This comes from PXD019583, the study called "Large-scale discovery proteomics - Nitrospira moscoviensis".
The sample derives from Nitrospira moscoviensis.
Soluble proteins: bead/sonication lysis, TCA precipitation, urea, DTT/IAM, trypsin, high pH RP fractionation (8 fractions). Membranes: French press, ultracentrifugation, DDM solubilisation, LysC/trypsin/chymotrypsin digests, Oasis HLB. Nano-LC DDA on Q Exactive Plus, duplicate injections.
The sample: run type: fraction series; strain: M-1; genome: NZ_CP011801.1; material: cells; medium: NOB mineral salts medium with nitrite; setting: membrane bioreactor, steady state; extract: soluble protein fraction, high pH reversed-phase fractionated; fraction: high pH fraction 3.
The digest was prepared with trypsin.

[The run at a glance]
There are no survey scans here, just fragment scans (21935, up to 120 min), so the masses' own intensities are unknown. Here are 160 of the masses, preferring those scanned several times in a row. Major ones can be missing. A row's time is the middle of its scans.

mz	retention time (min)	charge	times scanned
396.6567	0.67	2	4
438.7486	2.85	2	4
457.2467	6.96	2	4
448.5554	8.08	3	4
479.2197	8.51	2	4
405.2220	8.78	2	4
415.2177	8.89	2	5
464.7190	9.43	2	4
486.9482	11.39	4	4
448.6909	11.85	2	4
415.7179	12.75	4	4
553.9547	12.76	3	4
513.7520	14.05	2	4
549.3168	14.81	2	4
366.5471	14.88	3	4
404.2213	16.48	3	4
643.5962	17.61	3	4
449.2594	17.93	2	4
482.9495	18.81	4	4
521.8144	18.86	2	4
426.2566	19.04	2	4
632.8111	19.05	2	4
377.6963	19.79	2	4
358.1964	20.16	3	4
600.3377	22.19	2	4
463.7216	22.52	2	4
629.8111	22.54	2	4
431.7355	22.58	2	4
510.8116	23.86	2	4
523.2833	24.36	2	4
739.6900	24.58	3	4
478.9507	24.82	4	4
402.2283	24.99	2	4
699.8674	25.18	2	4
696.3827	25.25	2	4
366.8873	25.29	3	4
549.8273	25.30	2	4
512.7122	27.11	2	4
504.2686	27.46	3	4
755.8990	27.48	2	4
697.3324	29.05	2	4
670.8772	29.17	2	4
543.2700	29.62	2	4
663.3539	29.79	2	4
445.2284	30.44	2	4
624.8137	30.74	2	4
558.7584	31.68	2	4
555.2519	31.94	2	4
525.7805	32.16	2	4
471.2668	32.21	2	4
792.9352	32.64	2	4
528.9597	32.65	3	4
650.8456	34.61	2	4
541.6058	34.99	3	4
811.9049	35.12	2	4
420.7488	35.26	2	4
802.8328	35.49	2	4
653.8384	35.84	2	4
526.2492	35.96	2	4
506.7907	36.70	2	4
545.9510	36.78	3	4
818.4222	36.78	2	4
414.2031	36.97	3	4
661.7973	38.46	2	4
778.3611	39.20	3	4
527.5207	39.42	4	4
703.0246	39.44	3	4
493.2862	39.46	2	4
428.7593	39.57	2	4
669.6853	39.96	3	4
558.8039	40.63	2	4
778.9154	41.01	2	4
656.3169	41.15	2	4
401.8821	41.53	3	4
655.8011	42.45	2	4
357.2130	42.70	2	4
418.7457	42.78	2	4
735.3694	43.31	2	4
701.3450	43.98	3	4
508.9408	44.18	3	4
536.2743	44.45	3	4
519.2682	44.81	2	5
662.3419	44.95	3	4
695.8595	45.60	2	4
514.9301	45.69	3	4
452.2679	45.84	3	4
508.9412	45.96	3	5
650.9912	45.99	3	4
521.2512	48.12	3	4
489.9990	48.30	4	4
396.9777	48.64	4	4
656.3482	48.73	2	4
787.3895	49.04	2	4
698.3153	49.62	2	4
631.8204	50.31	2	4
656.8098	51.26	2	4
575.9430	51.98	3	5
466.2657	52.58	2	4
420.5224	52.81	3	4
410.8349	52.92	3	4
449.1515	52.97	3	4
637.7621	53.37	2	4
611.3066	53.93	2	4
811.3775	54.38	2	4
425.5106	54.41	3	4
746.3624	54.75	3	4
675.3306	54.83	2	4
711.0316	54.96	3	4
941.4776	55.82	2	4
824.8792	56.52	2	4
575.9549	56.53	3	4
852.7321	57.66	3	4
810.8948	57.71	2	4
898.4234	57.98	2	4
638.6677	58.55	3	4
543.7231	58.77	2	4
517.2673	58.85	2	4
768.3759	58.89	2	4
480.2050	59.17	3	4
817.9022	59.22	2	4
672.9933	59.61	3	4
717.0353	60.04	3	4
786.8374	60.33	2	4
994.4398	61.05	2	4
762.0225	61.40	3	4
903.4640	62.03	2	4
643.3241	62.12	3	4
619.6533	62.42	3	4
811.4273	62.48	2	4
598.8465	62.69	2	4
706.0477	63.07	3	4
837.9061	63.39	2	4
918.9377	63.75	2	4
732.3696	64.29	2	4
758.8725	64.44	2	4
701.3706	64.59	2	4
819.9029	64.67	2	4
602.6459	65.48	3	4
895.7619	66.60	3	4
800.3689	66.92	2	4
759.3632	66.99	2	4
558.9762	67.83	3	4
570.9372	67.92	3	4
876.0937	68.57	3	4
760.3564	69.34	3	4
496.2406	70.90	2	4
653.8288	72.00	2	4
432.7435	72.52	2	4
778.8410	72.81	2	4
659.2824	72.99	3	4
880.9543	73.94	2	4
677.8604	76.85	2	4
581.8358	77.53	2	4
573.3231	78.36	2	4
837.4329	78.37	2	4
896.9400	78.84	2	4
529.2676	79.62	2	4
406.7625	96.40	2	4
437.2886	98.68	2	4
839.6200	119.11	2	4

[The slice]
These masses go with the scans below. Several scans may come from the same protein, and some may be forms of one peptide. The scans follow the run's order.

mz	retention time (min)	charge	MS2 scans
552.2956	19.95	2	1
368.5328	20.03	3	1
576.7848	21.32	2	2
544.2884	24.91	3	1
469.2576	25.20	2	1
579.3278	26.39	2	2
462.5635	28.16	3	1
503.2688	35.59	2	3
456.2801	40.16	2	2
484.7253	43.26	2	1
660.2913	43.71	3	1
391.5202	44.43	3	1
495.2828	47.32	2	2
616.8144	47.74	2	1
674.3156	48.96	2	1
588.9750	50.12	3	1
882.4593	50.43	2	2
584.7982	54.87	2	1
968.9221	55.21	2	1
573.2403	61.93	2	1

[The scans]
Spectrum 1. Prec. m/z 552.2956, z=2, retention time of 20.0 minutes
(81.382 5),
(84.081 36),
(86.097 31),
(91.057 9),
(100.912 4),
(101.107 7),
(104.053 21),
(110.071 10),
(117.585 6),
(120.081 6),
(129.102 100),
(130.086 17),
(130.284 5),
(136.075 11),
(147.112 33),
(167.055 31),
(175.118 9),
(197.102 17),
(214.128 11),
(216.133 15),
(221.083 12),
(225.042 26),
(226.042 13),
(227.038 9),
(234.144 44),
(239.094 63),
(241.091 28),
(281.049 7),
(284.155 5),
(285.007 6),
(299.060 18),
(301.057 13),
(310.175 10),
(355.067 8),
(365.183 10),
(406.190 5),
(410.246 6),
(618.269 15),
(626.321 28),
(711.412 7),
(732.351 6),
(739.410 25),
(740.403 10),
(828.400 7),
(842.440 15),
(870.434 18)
Interpretation: GRPVSELMSK
Match confidence: firm
Protein: Malate dehydrogenase (mdh, A0A0K2GHM5)
Assignments: 147.112 is y1 | 234.144 is y2 | 365.183 is y3 | 214.128 is b2 | 410.246 is b4 | 626.321 is b6 | 739.410 is b7 | 870.434 is b8 | 129.102 is y1-H2O | 130.086 is y1-NH3 | 216.133 is y2-H2O | 197.102 is b2-NH3 | 711.412 is a7 | 84.081 is Imm-K-NH3 | 86.097 is Imm-L/I | 101.107 is Imm-K | 104.053 is Imm-M

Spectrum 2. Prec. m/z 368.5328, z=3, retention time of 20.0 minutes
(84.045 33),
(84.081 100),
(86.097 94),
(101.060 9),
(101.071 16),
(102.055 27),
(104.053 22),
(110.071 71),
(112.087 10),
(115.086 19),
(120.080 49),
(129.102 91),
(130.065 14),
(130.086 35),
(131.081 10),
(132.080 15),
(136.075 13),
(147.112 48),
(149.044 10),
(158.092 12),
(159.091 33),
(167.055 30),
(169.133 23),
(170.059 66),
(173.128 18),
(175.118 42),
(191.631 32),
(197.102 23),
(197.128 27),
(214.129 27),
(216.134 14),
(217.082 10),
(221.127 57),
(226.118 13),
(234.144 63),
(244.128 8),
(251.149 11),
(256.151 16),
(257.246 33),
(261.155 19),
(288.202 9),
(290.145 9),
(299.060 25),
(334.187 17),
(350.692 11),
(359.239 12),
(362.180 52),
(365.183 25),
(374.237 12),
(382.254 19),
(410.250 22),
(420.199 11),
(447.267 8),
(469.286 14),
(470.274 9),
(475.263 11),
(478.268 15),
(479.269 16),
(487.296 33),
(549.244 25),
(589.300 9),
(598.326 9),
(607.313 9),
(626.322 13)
Same neutral mass as scan 1, at another charge and at about the same time. Recurring here: scan 1's b2, b4, b6, y1, y2 and y3.
Interpretation: GRPVSELMSK
Match confidence: firm
Protein: Malate dehydrogenase (mdh, A0A0K2GHM5)
Assignments: 147.112 is y1 | 234.144 is y2 | 365.183 is y3 | 478.268 is y4 | 607.313 is y5 | 214.129 is b2 | 410.250 is b4 | 626.322 is b6 | 129.102 is y1-H2O | 130.086 is y1-NH3 | 216.134 is y2-H2O | 589.300 is y5-H2O | 197.102 is b2-NH3 | 479.269 is b5-H2O | 382.254 is a4 | 598.326 is a6 | 84.045 is Imm-E-H2O | 84.081 is Imm-K-NH3 | 86.097 is Imm-L/I | 102.055 is Imm-E | 104.053 is Imm-M | 112.087 is Imm-R-NH3

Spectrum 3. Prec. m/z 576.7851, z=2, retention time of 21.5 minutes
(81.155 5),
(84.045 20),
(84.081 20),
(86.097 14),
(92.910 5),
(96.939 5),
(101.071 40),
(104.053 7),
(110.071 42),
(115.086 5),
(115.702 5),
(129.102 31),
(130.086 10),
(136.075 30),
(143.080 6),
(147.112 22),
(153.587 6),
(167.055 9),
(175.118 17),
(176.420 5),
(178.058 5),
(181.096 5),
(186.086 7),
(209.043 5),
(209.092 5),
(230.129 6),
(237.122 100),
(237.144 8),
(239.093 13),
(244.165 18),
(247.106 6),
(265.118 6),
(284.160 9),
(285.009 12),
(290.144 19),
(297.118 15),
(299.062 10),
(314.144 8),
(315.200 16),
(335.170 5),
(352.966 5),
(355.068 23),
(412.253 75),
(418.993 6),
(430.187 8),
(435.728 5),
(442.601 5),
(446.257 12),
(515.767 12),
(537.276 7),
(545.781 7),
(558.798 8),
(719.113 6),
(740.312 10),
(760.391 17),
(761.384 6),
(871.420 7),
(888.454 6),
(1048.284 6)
Interpretation: TYQGQYPPAK
Match confidence: firm
Protein: Glucose-1-phosphate adenylyltransferase (glgC1, A0A0K2GD78)
Assignments: 147.112 is y1 | 315.200 is y3 | 412.253 is y4 | 760.391 is y7 | 888.454 is y8 | 265.118 is b2 | 129.102 is y1-H2O | 130.086 is y1-NH3 | 871.420 is y8-NH3 | 247.106 is b2-H2O | 237.122 is a2 | 314.144 is int. QGQ | 84.045 is Imm-Q-NH3 | 84.081 is Imm-K-NH3 | 101.071 is Imm-Q | 136.075 is Imm-Y

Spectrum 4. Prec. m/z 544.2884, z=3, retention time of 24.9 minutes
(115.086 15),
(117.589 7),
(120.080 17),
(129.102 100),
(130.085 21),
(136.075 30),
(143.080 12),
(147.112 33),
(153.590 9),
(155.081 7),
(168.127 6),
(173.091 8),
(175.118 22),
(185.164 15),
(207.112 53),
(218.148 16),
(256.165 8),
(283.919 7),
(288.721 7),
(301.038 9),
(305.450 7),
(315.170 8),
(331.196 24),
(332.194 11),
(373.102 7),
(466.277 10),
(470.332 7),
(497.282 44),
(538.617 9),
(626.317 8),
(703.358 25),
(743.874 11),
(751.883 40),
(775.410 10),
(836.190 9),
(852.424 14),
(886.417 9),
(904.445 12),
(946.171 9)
Interpretation: KPGMSRDELLATNAK
Match confidence: good
Protein: Malate dehydrogenase (mdh, A0A0K2GHM5)
Assignments: 147.112 is y1 | 218.148 is y2 | 332.194 is y3 | 703.358 is y13++ | 751.883 is y14++ | 129.102 is y1-H2O | 130.085 is y1-NH3 | 315.170 is y3-NH3 | 538.617 is parent-NH3+++

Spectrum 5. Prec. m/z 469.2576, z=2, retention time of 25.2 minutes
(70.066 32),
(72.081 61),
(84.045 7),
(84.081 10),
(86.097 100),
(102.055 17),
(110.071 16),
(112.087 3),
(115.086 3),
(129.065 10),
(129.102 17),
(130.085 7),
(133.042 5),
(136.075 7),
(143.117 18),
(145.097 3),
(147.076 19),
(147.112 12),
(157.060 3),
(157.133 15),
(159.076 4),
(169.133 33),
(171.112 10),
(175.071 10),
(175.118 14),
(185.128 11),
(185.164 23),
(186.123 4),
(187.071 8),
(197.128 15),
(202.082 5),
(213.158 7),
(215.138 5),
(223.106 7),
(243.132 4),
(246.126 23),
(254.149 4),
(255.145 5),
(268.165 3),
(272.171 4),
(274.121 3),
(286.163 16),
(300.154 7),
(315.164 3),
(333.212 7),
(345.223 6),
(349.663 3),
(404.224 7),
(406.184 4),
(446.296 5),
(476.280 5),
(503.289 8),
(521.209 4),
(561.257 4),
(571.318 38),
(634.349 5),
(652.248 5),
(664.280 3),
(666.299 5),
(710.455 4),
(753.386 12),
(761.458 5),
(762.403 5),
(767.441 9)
Interpretation: LASYVTAGR
Match confidence: good
Protein: DNA polymerase III subunit delta (holA, A0A0K2GJ29)
Assignments: 175.118 is y1 | 404.224 is y4 | 503.289 is y5 | 753.386 is y7 | 185.128 is b2 | 254.149 is b3-H2O | 157.133 is a2 | 72.081 is Imm-V | 86.097 is Imm-L/I | 112.087 is Imm-R-NH3 | 136.075 is Imm-Y

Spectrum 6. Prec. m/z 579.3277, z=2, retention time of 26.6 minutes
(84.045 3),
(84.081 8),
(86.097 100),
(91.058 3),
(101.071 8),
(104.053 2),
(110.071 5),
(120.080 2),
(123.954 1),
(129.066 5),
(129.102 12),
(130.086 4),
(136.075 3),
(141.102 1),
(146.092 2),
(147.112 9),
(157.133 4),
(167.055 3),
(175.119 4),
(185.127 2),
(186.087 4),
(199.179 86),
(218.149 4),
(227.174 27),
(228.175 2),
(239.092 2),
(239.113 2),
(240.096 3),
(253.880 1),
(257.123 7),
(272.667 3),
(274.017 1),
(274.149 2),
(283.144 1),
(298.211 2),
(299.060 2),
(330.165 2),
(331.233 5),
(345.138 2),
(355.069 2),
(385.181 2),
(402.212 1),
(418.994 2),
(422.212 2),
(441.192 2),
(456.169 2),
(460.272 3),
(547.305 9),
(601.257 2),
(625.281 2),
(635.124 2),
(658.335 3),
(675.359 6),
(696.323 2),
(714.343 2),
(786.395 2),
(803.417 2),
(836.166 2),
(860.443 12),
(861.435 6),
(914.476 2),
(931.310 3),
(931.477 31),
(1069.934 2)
Interpretation: LIAGQQSELAK
Match confidence: firm
Protein: Uncharacterized protein (NITMOv2_1138, A0A0K2G9N3)
Assignments: 147.112 is y1 | 218.149 is y2 | 331.233 is y3 | 460.272 is y4 | 547.305 is y5 | 675.359 is y6 | 803.417 is y7 | 402.212 is y7++ | 860.443 is y8 | 931.477 is y9 | 227.174 is b2 | 298.211 is b3 | 129.102 is y1-H2O | 130.086 is y1-NH3 | 658.335 is y6-NH3 | 786.395 is y7-NH3 | 422.212 is y8-NH3++ | 199.179 is a2 | 129.066 is int. AG | 157.133 is int. IA-CO | 185.127 is int. IA | 186.087 is int. GQ | 257.123 is int. QQ | 330.165 is int. SEL | 345.138 is int. QSE | 385.181 is int. AGQQ | 84.045 is Imm-E-H2O | 84.081 is Imm-K-NH3 | 86.097 is Imm-L/I | 101.071 is Imm-Q | 228.175 is b2 M+1

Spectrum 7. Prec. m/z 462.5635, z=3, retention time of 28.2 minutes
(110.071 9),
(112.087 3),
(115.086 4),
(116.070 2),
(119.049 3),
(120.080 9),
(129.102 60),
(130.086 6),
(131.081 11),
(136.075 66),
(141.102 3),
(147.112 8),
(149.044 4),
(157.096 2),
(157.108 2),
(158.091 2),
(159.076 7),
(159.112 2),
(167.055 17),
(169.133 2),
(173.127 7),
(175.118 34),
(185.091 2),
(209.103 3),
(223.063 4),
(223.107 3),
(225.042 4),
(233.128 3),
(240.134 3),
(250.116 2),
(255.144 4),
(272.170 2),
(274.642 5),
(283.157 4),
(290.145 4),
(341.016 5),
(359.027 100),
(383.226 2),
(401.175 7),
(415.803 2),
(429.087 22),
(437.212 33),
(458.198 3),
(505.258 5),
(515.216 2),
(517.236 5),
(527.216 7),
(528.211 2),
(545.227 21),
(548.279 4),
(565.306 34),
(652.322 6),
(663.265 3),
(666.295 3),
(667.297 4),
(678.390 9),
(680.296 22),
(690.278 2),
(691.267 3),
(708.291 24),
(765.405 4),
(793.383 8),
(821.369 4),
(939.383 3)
Interpretation: REDGSYIKFDR
Match confidence: firm
Protein: Large ribosomal subunit protein uL14 (rplN, A0A0K2G9V3)
Assignments: 175.118 is y1 | 290.145 is y2 | 437.212 is y3 | 565.306 is y4 | 283.157 is y4++ | 678.390 is y5 | 401.175 is b3 | 458.198 is b4 | 545.227 is b5 | 708.291 is b6 | 821.369 is b7 | 157.108 is y1-H2O | 158.091 is y1-NH3 | 548.279 is y4-NH3 | 274.642 is y4-NH3++ | 527.216 is b5-H2O | 690.278 is b6-H2O | 691.267 is b6-NH3 | 517.236 is a5 | 680.296 is a6 | 793.383 is a7 | 112.087 is Imm-R-NH3 | 120.080 is Imm-F | 136.075 is Imm-Y

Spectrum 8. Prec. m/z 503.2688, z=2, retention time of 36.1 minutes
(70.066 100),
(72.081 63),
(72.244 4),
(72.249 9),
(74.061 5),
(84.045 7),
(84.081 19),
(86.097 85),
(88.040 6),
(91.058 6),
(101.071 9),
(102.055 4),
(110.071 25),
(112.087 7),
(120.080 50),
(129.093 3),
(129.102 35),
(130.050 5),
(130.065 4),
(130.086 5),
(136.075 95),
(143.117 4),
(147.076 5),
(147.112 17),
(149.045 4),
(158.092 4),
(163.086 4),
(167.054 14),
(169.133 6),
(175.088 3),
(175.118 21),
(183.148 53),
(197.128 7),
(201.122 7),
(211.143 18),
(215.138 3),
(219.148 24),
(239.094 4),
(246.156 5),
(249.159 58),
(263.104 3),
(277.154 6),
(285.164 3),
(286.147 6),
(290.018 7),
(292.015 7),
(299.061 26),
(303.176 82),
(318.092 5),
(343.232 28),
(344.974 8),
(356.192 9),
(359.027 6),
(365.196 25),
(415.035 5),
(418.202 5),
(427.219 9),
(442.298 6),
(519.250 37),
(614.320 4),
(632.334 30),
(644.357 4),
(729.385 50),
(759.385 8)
Interpretation: LYPLTDQR
Match confidence: firm
Protein: Glucose-1-phosphate adenylyltransferase (glgC1, A0A0K2GD78)
Assignments: 175.118 is y1 | 303.176 is y2 | 418.202 is y3 | 519.250 is y4 | 632.334 is y5 | 729.385 is y6 | 365.196 is y6++ | 277.154 is b2 | 158.092 is y1-NH3 | 285.164 is y2-H2O | 286.147 is y2-NH3 | 614.320 is y5-H2O | 356.192 is b3-H2O | 249.159 is a2 | 183.148 is int. PL-CO | 197.128 is int. LT-H2O | 211.143 is int. PL | 215.138 is int. LT | 427.219 is int. PLTD | 70.066 is Imm-P | 74.061 is Imm-T | 84.045 is Imm-Q-NH3 | 86.097 is Imm-L/I | 88.040 is Imm-D | 101.071 is Imm-Q | 112.087 is Imm-R-NH3 | 136.075 is Imm-Y
Likely co-fragmented peptide: VFDSDVPVK (2+), giving 147.112 is y1 | 343.232 is y3 | 442.298 is y4 | 644.357 is y6 | 759.385 is y7

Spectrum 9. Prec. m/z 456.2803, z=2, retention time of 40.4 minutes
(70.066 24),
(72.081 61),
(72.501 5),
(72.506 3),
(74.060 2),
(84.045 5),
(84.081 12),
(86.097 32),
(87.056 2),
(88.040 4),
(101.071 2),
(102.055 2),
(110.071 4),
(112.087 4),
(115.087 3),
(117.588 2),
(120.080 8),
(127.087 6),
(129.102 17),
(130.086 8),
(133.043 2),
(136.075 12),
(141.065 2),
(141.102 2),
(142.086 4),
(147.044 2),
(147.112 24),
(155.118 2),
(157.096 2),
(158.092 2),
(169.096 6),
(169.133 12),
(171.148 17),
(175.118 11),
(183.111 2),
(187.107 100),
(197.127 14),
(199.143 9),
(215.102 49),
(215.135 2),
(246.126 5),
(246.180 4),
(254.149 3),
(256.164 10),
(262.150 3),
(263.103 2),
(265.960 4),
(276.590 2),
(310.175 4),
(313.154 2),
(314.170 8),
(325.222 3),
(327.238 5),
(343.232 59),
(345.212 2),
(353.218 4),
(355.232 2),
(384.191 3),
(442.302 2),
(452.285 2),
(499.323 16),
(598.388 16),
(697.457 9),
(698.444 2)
Interpretation: DVVVGVPVK
Match confidence: firm
Protein: Malate dehydrogenase (mdh, A0A0K2GHM5)
Assignments: 147.112 is y1 | 246.180 is y2 | 343.232 is y3 | 442.302 is y4 | 499.323 is y5 | 598.388 is y6 | 697.457 is y7 | 215.102 is b2 | 314.170 is b3 | 129.102 is y1-H2O | 130.086 is y1-NH3 | 325.222 is y3-H2O | 88.040 is a1 | 187.107 is a2 | 157.096 is int. VG | 169.133 is int. VP-CO | 171.148 is int. VV-CO | 197.127 is int. VP | 199.143 is int. VV | 254.149 is int. GVP | 256.164 is int. VVG | 353.218 is int. VGVP | 355.232 is int. VVVG | 70.066 is Imm-P | 72.081 is Imm-V | 84.081 is Imm-K-NH3

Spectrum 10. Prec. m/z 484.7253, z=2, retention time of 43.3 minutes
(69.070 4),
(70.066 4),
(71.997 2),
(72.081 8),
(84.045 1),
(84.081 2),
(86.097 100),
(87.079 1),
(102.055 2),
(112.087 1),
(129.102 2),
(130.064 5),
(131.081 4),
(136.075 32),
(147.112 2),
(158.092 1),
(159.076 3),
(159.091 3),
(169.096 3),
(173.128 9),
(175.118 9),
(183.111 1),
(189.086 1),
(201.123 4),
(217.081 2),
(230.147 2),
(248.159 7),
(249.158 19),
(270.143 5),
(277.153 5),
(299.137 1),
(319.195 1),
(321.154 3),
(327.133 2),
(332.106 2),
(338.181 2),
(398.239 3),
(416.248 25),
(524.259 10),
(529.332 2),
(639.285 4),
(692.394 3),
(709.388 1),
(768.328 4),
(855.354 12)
Interpretation: ISEDWYR
Match confidence: firm
Protein: Glucose-1-phosphate adenylyltransferase (glgC1, A0A0K2GD78)
Assignments: 175.118 is y1 | 338.181 is y2 | 524.259 is y3 | 639.285 is y4 | 768.328 is y5 | 855.354 is y6 | 201.123 is b2 | 158.092 is y1-NH3 | 321.154 is y2-NH3 | 183.111 is b2-H2O | 173.128 is a2 | 189.086 is int. SE-CO | 217.081 is int. SE | 332.106 is int. SED | 84.045 is Imm-E-H2O | 86.097 is Imm-L/I | 102.055 is Imm-E | 112.087 is Imm-R-NH3 | 136.075 is Imm-Y | 159.091 is Imm-W
Likely co-fragmented peptide: LYYIPATK (2+), giving 147.112 is y1 | 248.159 is y2 | 277.153 is b2 | 319.195 is y3 | 416.248 is y4 | 529.332 is y5 | 692.394 is y6

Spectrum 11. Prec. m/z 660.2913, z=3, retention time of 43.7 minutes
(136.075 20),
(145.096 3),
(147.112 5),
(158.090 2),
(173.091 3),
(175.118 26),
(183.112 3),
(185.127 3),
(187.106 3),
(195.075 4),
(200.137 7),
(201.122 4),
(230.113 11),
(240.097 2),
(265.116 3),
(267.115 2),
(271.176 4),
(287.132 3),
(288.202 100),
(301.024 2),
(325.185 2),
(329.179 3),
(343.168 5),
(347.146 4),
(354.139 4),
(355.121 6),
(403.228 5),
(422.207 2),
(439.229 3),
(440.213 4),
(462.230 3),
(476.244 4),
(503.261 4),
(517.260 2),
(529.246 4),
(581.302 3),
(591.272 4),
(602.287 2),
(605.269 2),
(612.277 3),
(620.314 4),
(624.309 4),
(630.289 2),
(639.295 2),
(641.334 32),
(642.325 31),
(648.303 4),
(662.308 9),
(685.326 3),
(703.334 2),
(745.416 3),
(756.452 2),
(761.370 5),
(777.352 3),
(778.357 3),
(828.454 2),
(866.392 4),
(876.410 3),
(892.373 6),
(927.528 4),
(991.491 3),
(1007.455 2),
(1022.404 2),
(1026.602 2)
Interpretation: [Acetyl]-MIQNYTYM[Oxidation]DVADNSGAK
Match confidence: fair
Competing matches: [Acetyl]-M[Oxidation]IQNYTYMDVADNSGAK (speculative)
Protein: Large ribosomal subunit protein uL14 (rplN, A0A0K2G9V3)
Assignments, taking the likeliest candidate: 147.112 is y1 | 476.244 is y5 | 591.272 is y6 | 662.308 is y7 | 761.370 is y8 | 876.410 is y9 | 529.246 is b4 | 200.137 is y2-H2O | 201.122 is y2-NH3 | 173.091 is y4-NH3++ | 230.113 is y5-NH3++ | 287.132 is y6-H2O++ | 136.075 is Imm-Y

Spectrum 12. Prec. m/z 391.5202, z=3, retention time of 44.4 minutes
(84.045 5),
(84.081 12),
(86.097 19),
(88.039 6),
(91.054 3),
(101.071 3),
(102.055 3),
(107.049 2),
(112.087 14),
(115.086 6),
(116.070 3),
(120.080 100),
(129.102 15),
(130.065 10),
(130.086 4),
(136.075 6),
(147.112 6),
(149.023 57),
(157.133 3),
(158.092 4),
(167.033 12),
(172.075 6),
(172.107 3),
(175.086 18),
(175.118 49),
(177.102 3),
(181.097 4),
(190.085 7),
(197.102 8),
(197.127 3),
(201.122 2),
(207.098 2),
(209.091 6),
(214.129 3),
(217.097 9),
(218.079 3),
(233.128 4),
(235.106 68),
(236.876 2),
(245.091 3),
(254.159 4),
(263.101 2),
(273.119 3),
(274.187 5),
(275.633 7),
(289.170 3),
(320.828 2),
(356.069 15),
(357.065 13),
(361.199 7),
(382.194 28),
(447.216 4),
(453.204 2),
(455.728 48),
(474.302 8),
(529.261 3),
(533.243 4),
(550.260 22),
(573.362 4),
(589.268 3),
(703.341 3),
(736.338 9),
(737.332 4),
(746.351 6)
Interpretation: DFFGRPYDR
Match confidence: firm
Protein: Uncharacterized protein (NITMOv2_1138, A0A0K2G9N3)
Assignments: 175.118 is y1 | 453.204 is y3 | 550.260 is y4 | 275.633 is y4++ | 382.194 is y6++ | 455.728 is y7++ | 529.261 is y8++ | 263.101 is b2 | 158.092 is y1-NH3 | 273.119 is y2-NH3 | 746.351 is y6-NH3 | 447.216 is y7-NH3++ | 245.091 is b2-H2O | 88.039 is a1 | 235.106 is a2 | 214.129 is int. GR | 254.159 is int. RP | 361.199 is int. FGR | 112.087 is Imm-R-NH3 | 120.080 is Imm-F | 136.075 is Imm-Y

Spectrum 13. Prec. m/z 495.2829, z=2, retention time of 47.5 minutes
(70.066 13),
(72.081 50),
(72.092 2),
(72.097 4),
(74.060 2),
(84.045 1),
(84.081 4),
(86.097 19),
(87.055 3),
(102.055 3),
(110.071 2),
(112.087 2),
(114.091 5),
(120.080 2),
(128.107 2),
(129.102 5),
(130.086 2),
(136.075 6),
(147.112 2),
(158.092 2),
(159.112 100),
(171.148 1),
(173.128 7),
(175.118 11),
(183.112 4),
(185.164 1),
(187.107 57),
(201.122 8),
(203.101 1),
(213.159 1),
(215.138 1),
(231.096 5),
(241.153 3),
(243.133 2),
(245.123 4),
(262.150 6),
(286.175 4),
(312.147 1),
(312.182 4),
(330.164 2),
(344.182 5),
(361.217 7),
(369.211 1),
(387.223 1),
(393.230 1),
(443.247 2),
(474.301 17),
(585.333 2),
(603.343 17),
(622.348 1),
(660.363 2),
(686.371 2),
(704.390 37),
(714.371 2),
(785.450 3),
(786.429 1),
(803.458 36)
Interpretation: SVVTELVSR
Match confidence: firm
Protein: Malate dehydrogenase (mdh, A0A0K2GHM5)
Assignments: 175.118 is y1 | 262.150 is y2 | 361.217 is y3 | 474.301 is y4 | 603.343 is y5 | 704.390 is y6 | 803.458 is y7 | 187.107 is b2 | 286.175 is b3 | 387.223 is b4 | 158.092 is y1-NH3 | 245.123 is y2-NH3 | 585.333 is y5-H2O | 344.182 is y6-NH3++ | 785.450 is y7-H2O | 786.429 is y7-NH3 | 393.230 is y7-H2O++ | 369.211 is b4-H2O | 159.112 is a2 | 173.128 is int. VT-CO | 183.112 is int. VT-H2O | 185.164 is int. LV-CO | 201.122 is int. VT | 203.101 is int. TE-CO | 213.159 is int. LV | 215.138 is int. EL-CO | 231.096 is int. TE | 243.133 is int. EL | 330.164 is int. VTE | 443.247 is int. VTEL | 72.081 is Imm-V | 74.060 is Imm-T | 84.045 is Imm-E-H2O | 86.097 is Imm-L/I | 102.055 is Imm-E | 112.087 is Imm-R-NH3

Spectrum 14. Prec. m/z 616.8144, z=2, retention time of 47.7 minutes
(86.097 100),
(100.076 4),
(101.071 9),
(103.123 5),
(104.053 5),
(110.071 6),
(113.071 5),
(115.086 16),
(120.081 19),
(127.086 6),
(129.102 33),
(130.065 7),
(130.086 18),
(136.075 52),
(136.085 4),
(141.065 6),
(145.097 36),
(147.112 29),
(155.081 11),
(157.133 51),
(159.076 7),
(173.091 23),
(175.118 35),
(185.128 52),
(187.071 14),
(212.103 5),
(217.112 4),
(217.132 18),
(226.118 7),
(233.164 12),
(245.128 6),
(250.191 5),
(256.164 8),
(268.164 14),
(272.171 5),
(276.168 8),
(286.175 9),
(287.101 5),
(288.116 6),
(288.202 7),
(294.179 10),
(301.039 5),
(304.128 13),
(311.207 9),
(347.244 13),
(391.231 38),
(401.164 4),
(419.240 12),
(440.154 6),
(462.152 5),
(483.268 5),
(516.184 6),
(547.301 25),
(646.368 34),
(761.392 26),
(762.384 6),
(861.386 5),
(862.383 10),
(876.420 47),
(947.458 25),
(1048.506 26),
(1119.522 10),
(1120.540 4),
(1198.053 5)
Interpretation: LATADDVQMLR
Match confidence: firm
Protein: DNA polymerase III subunit delta (holA, A0A0K2GJ29)
Assignments: 175.118 is y1 | 288.202 is y2 | 419.240 is y3 | 547.301 is y4 | 646.368 is y5 | 761.392 is y6 | 876.420 is y7 | 947.458 is y8 | 1048.506 is y9 | 185.128 is b2 | 286.175 is b3 | 268.164 is b3-H2O | 157.133 is a2 | 145.097 is int. AT-CO | 155.081 is int. AT-H2O | 159.076 is int. AD-CO | 173.091 is int. AT | 187.071 is int. AD | 288.116 is int. TAD | 401.164 is int. ADDV | 86.097 is Imm-L/I | 101.071 is Imm-Q | 104.053 is Imm-M

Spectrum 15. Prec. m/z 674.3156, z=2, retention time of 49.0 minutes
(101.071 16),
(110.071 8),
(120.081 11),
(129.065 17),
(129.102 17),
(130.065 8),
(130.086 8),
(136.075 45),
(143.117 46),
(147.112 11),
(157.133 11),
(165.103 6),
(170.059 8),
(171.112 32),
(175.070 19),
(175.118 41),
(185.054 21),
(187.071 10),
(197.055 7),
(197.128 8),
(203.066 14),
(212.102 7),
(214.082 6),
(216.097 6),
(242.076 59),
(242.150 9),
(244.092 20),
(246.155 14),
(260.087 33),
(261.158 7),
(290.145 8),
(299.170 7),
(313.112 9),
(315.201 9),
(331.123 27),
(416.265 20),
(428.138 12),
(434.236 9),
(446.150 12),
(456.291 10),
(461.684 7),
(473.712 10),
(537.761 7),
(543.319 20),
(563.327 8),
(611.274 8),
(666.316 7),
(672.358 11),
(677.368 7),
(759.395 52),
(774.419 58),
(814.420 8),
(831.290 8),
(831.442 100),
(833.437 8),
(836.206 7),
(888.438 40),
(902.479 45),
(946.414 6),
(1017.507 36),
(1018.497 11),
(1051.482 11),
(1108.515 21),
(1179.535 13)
Interpretation: DSGADAGPNFGLAR
Match confidence: firm
Protein: VCBS repeat-containing protein (NITMOv2_0365, A0A0K2G745)
Assignments: 175.118 is y1 | 246.155 is y2 | 563.327 is y5 | 677.368 is y6 | 774.419 is y7 | 831.442 is y8 | 902.479 is y9 | 1017.507 is y10 | 203.066 is b2 | 260.087 is b3 | 331.123 is b4 | 446.150 is b5 | 814.420 is y8-NH3 | 185.054 is b2-H2O | 242.076 is b3-H2O | 313.112 is b4-H2O | 428.138 is b5-H2O | 175.070 is a2 | 101.071 is int. GA-CO | 129.065 is int. GA | 143.117 is int. GL-CO | 171.112 is int. GL | 187.071 is int. AD | 212.102 is int. PN | 216.097 is int. SGA | 242.150 is int. GLA | 244.092 is int. GAD | 120.081 is Imm-F

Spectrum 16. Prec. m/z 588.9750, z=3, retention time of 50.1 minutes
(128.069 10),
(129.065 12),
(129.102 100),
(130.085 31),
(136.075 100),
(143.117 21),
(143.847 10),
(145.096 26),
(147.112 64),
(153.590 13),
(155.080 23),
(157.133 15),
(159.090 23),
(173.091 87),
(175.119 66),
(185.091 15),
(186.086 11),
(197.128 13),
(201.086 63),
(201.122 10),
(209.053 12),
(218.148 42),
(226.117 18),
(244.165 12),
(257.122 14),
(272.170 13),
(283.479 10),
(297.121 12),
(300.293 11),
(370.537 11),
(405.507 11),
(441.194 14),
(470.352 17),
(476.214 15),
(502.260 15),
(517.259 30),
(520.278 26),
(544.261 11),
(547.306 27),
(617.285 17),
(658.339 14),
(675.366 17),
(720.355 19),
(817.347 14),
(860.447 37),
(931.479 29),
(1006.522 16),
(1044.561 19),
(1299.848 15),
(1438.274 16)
Interpretation: AEYDKLIAGQQSELAK at M+1
Match confidence: firm
Protein: Uncharacterized protein (NITMOv2_1138, A0A0K2G9N3)
Assignments: 147.112 is y1 | 218.148 is y2 | 547.306 is y5 | 675.366 is y6 | 860.447 is y8 | 931.479 is y9 | 1044.561 is y10 | 201.086 is b2 | 720.355 is b6 | 129.102 is y1-H2O | 130.085 is y1-NH3 | 201.122 is y2-NH3 | 658.339 is y6-NH3 | 173.091 is a2 | 129.065 is int. AG | 186.086 is int. GQ | 257.122 is int. QQ | 520.278 is int. YDKL | 136.075 is Imm-Y

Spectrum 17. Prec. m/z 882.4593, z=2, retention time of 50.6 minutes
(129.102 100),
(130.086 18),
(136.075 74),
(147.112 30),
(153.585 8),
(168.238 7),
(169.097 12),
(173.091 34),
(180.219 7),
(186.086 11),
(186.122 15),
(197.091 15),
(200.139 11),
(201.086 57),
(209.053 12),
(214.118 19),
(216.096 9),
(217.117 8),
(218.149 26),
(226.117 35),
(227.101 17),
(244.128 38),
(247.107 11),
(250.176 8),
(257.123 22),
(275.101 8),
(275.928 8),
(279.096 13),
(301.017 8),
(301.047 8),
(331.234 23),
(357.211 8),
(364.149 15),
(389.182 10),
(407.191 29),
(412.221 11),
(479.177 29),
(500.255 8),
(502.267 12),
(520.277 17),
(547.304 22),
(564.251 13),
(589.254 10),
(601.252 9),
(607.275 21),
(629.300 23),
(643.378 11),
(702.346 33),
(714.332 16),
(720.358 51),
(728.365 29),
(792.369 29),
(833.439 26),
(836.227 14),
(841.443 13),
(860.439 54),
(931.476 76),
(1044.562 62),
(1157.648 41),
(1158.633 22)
Compared with scan 6, this peptide measures about 606.26 Da heavier. The peaks in common include scan 6's y1, y2, y3, y5, y8 and y9. Shifted by that mass: that scan's b2 to 833.439 (b7 here).
Interpretation: AEYDKLIAGQQSELAK
Match confidence: firm
Protein: Uncharacterized protein (NITMOv2_1138, A0A0K2G9N3)
Assignments: 147.112 is y1 | 218.149 is y2 | 331.234 is y3 | 547.304 is y5 | 860.439 is y8 | 931.476 is y9 | 1044.562 is y10 | 1157.648 is y11 | 643.378 is y12++ | 201.086 is b2 | 364.149 is b3 | 479.177 is b4 | 607.275 is b5 | 720.358 is b6 | 833.439 is b7 | 129.102 is y1-H2O | 130.086 is y1-NH3 | 200.139 is y2-H2O | 589.254 is b5-H2O | 702.346 is b6-H2O | 173.091 is a2 | 186.086 is int. GQ | 216.096 is int. QS | 244.128 is int. DK | 257.123 is int. QQ | 279.096 is int. YD | 357.211 is int. DKL | 407.191 is int. YDK | 520.277 is int. YDKL | 136.075 is Imm-Y

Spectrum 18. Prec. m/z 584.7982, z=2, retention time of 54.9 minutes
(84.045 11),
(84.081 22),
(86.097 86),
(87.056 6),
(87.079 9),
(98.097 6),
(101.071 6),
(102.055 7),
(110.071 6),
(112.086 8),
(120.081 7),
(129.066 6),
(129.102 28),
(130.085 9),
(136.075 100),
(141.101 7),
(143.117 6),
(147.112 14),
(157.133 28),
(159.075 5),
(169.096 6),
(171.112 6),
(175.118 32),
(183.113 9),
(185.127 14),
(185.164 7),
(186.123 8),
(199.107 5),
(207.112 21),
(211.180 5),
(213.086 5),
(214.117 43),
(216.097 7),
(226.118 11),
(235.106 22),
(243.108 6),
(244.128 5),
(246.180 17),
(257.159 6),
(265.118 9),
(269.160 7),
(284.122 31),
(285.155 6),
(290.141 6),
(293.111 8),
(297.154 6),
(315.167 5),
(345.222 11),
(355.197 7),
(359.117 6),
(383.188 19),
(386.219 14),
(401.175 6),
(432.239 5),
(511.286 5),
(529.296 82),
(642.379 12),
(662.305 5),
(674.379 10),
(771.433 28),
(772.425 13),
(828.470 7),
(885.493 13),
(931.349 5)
Interpretation: YAYPTLDVAR
Match confidence: good
Protein: Protein SirB1 N-terminal domain-containing protein (NITMOv2_0469, A0A0K2G7K7)
Assignments: 175.118 is y1 | 345.222 is y3 | 674.379 is y6 | 771.433 is y7 | 386.219 is y7++ | 235.106 is b2 | 207.112 is a2 | 86.097 is Imm-L/I | 112.086 is Imm-R-NH3 | 136.075 is Imm-Y

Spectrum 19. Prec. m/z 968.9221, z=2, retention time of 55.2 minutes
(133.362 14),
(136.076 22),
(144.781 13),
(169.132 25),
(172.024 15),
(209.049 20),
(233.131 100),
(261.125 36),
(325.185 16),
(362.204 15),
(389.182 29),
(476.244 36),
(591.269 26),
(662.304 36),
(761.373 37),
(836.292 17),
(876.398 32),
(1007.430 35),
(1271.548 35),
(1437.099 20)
Interpretation: M[Oxidation]IQNYTYMDVADNSGAK
Match confidence: firm
Protein: Large ribosomal subunit protein uL14 (rplN, A0A0K2G9V3)
Assignments: 362.204 is y4 | 476.244 is y5 | 591.269 is y6 | 662.304 is y7 | 761.373 is y8 | 876.398 is y9 | 1007.430 is y10 | 1271.548 is y12 | 261.125 is b2 | 389.182 is b3 | 325.185 is b3-CH4SO | 233.131 is a2 | 136.076 is Imm-Y

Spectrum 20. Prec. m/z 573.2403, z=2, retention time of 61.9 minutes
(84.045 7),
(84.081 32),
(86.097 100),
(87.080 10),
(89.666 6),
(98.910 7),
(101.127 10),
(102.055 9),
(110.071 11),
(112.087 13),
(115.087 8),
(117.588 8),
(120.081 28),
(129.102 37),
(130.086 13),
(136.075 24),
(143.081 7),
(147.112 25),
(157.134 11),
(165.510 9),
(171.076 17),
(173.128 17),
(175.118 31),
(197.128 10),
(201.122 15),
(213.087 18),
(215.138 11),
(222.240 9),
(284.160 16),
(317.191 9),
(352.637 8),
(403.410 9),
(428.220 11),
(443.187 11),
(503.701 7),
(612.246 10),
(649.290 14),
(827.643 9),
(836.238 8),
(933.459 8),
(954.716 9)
Interpretation: none found

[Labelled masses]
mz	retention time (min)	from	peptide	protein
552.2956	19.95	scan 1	GRPVSELMSK	mdh
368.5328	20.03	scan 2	GRPVSELMSK	mdh
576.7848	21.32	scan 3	TYQGQYPPAK	glgC1
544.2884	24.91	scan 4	KPGMSRDELLATNAK	mdh
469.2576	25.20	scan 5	LASYVTAGR	holA
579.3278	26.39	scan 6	LIAGQQSELAK	Uncharacterized protein (A0A0K2G9N3)
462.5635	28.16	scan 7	REDGSYIKFDR	rplN
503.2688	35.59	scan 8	LYPLTDQR	glgC1
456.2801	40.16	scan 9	DVVVGVPVK	mdh
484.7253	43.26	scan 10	ISEDWYR	glgC1
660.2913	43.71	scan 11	[Acetyl]-MIQNYTYM[Oxidation]DVADNSGAK (site uncertain)	rplN
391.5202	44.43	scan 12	DFFGRPYDR	Uncharacterized protein (A0A0K2G9N3)
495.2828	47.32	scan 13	SVVTELVSR	mdh
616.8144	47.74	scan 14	LATADDVQMLR	holA
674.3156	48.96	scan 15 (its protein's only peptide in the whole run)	DSGADAGPNFGLAR	VCBS repeat-containing protein (A0A0K2G745) (rests on one peptide)
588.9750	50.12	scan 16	AEYDKLIAGQQSELAK at M+1	Uncharacterized protein (A0A0K2G9N3)
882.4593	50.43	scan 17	AEYDKLIAGQQSELAK	Uncharacterized protein (A0A0K2G9N3)
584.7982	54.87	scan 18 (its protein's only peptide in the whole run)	YAYPTLDVAR	Protein SirB1 N-terminal domain-containing protein (A0A0K2G7K7) (rests on one peptide)
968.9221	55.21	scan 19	M[Oxidation]IQNYTYMDVADNSGAK	rplN
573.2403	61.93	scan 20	unknown	-

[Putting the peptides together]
- Scans 1, 2, 4, 9 and 13: 4 peptides of Malate dehydrogenase (mdh, A0A0K2GHM5). These scans cover residues 84-98, 102-110, 191-200 and 263-271 of its 312 residues.
- Scans 3, 8 and 10: 3 peptides of Glucose-1-phosphate adenylyltransferase (glgC1, A0A0K2GD78). These scans cover residues 17-24, 92-98 and 286-295 of its 412 residues.
- Scans 5 and 14: 2 peptides of DNA polymerase III subunit delta (holA, A0A0K2GJ29). These scans cover residues 187-206 of its 370 residues.
- Scans 6, 12, 16 and 17: 3 peptides of Uncharacterized protein (NITMOv2_1138, A0A0K2G9N3). These scans cover residues 26-34 and 65-80 of its 127 residues.
- Scans 7, 11 and 19: 2 peptides of Large ribosomal subunit protein uL14 (rplN, A0A0K2G9V3). These scans cover residues 1-17 and 71-81 of its 122 residues.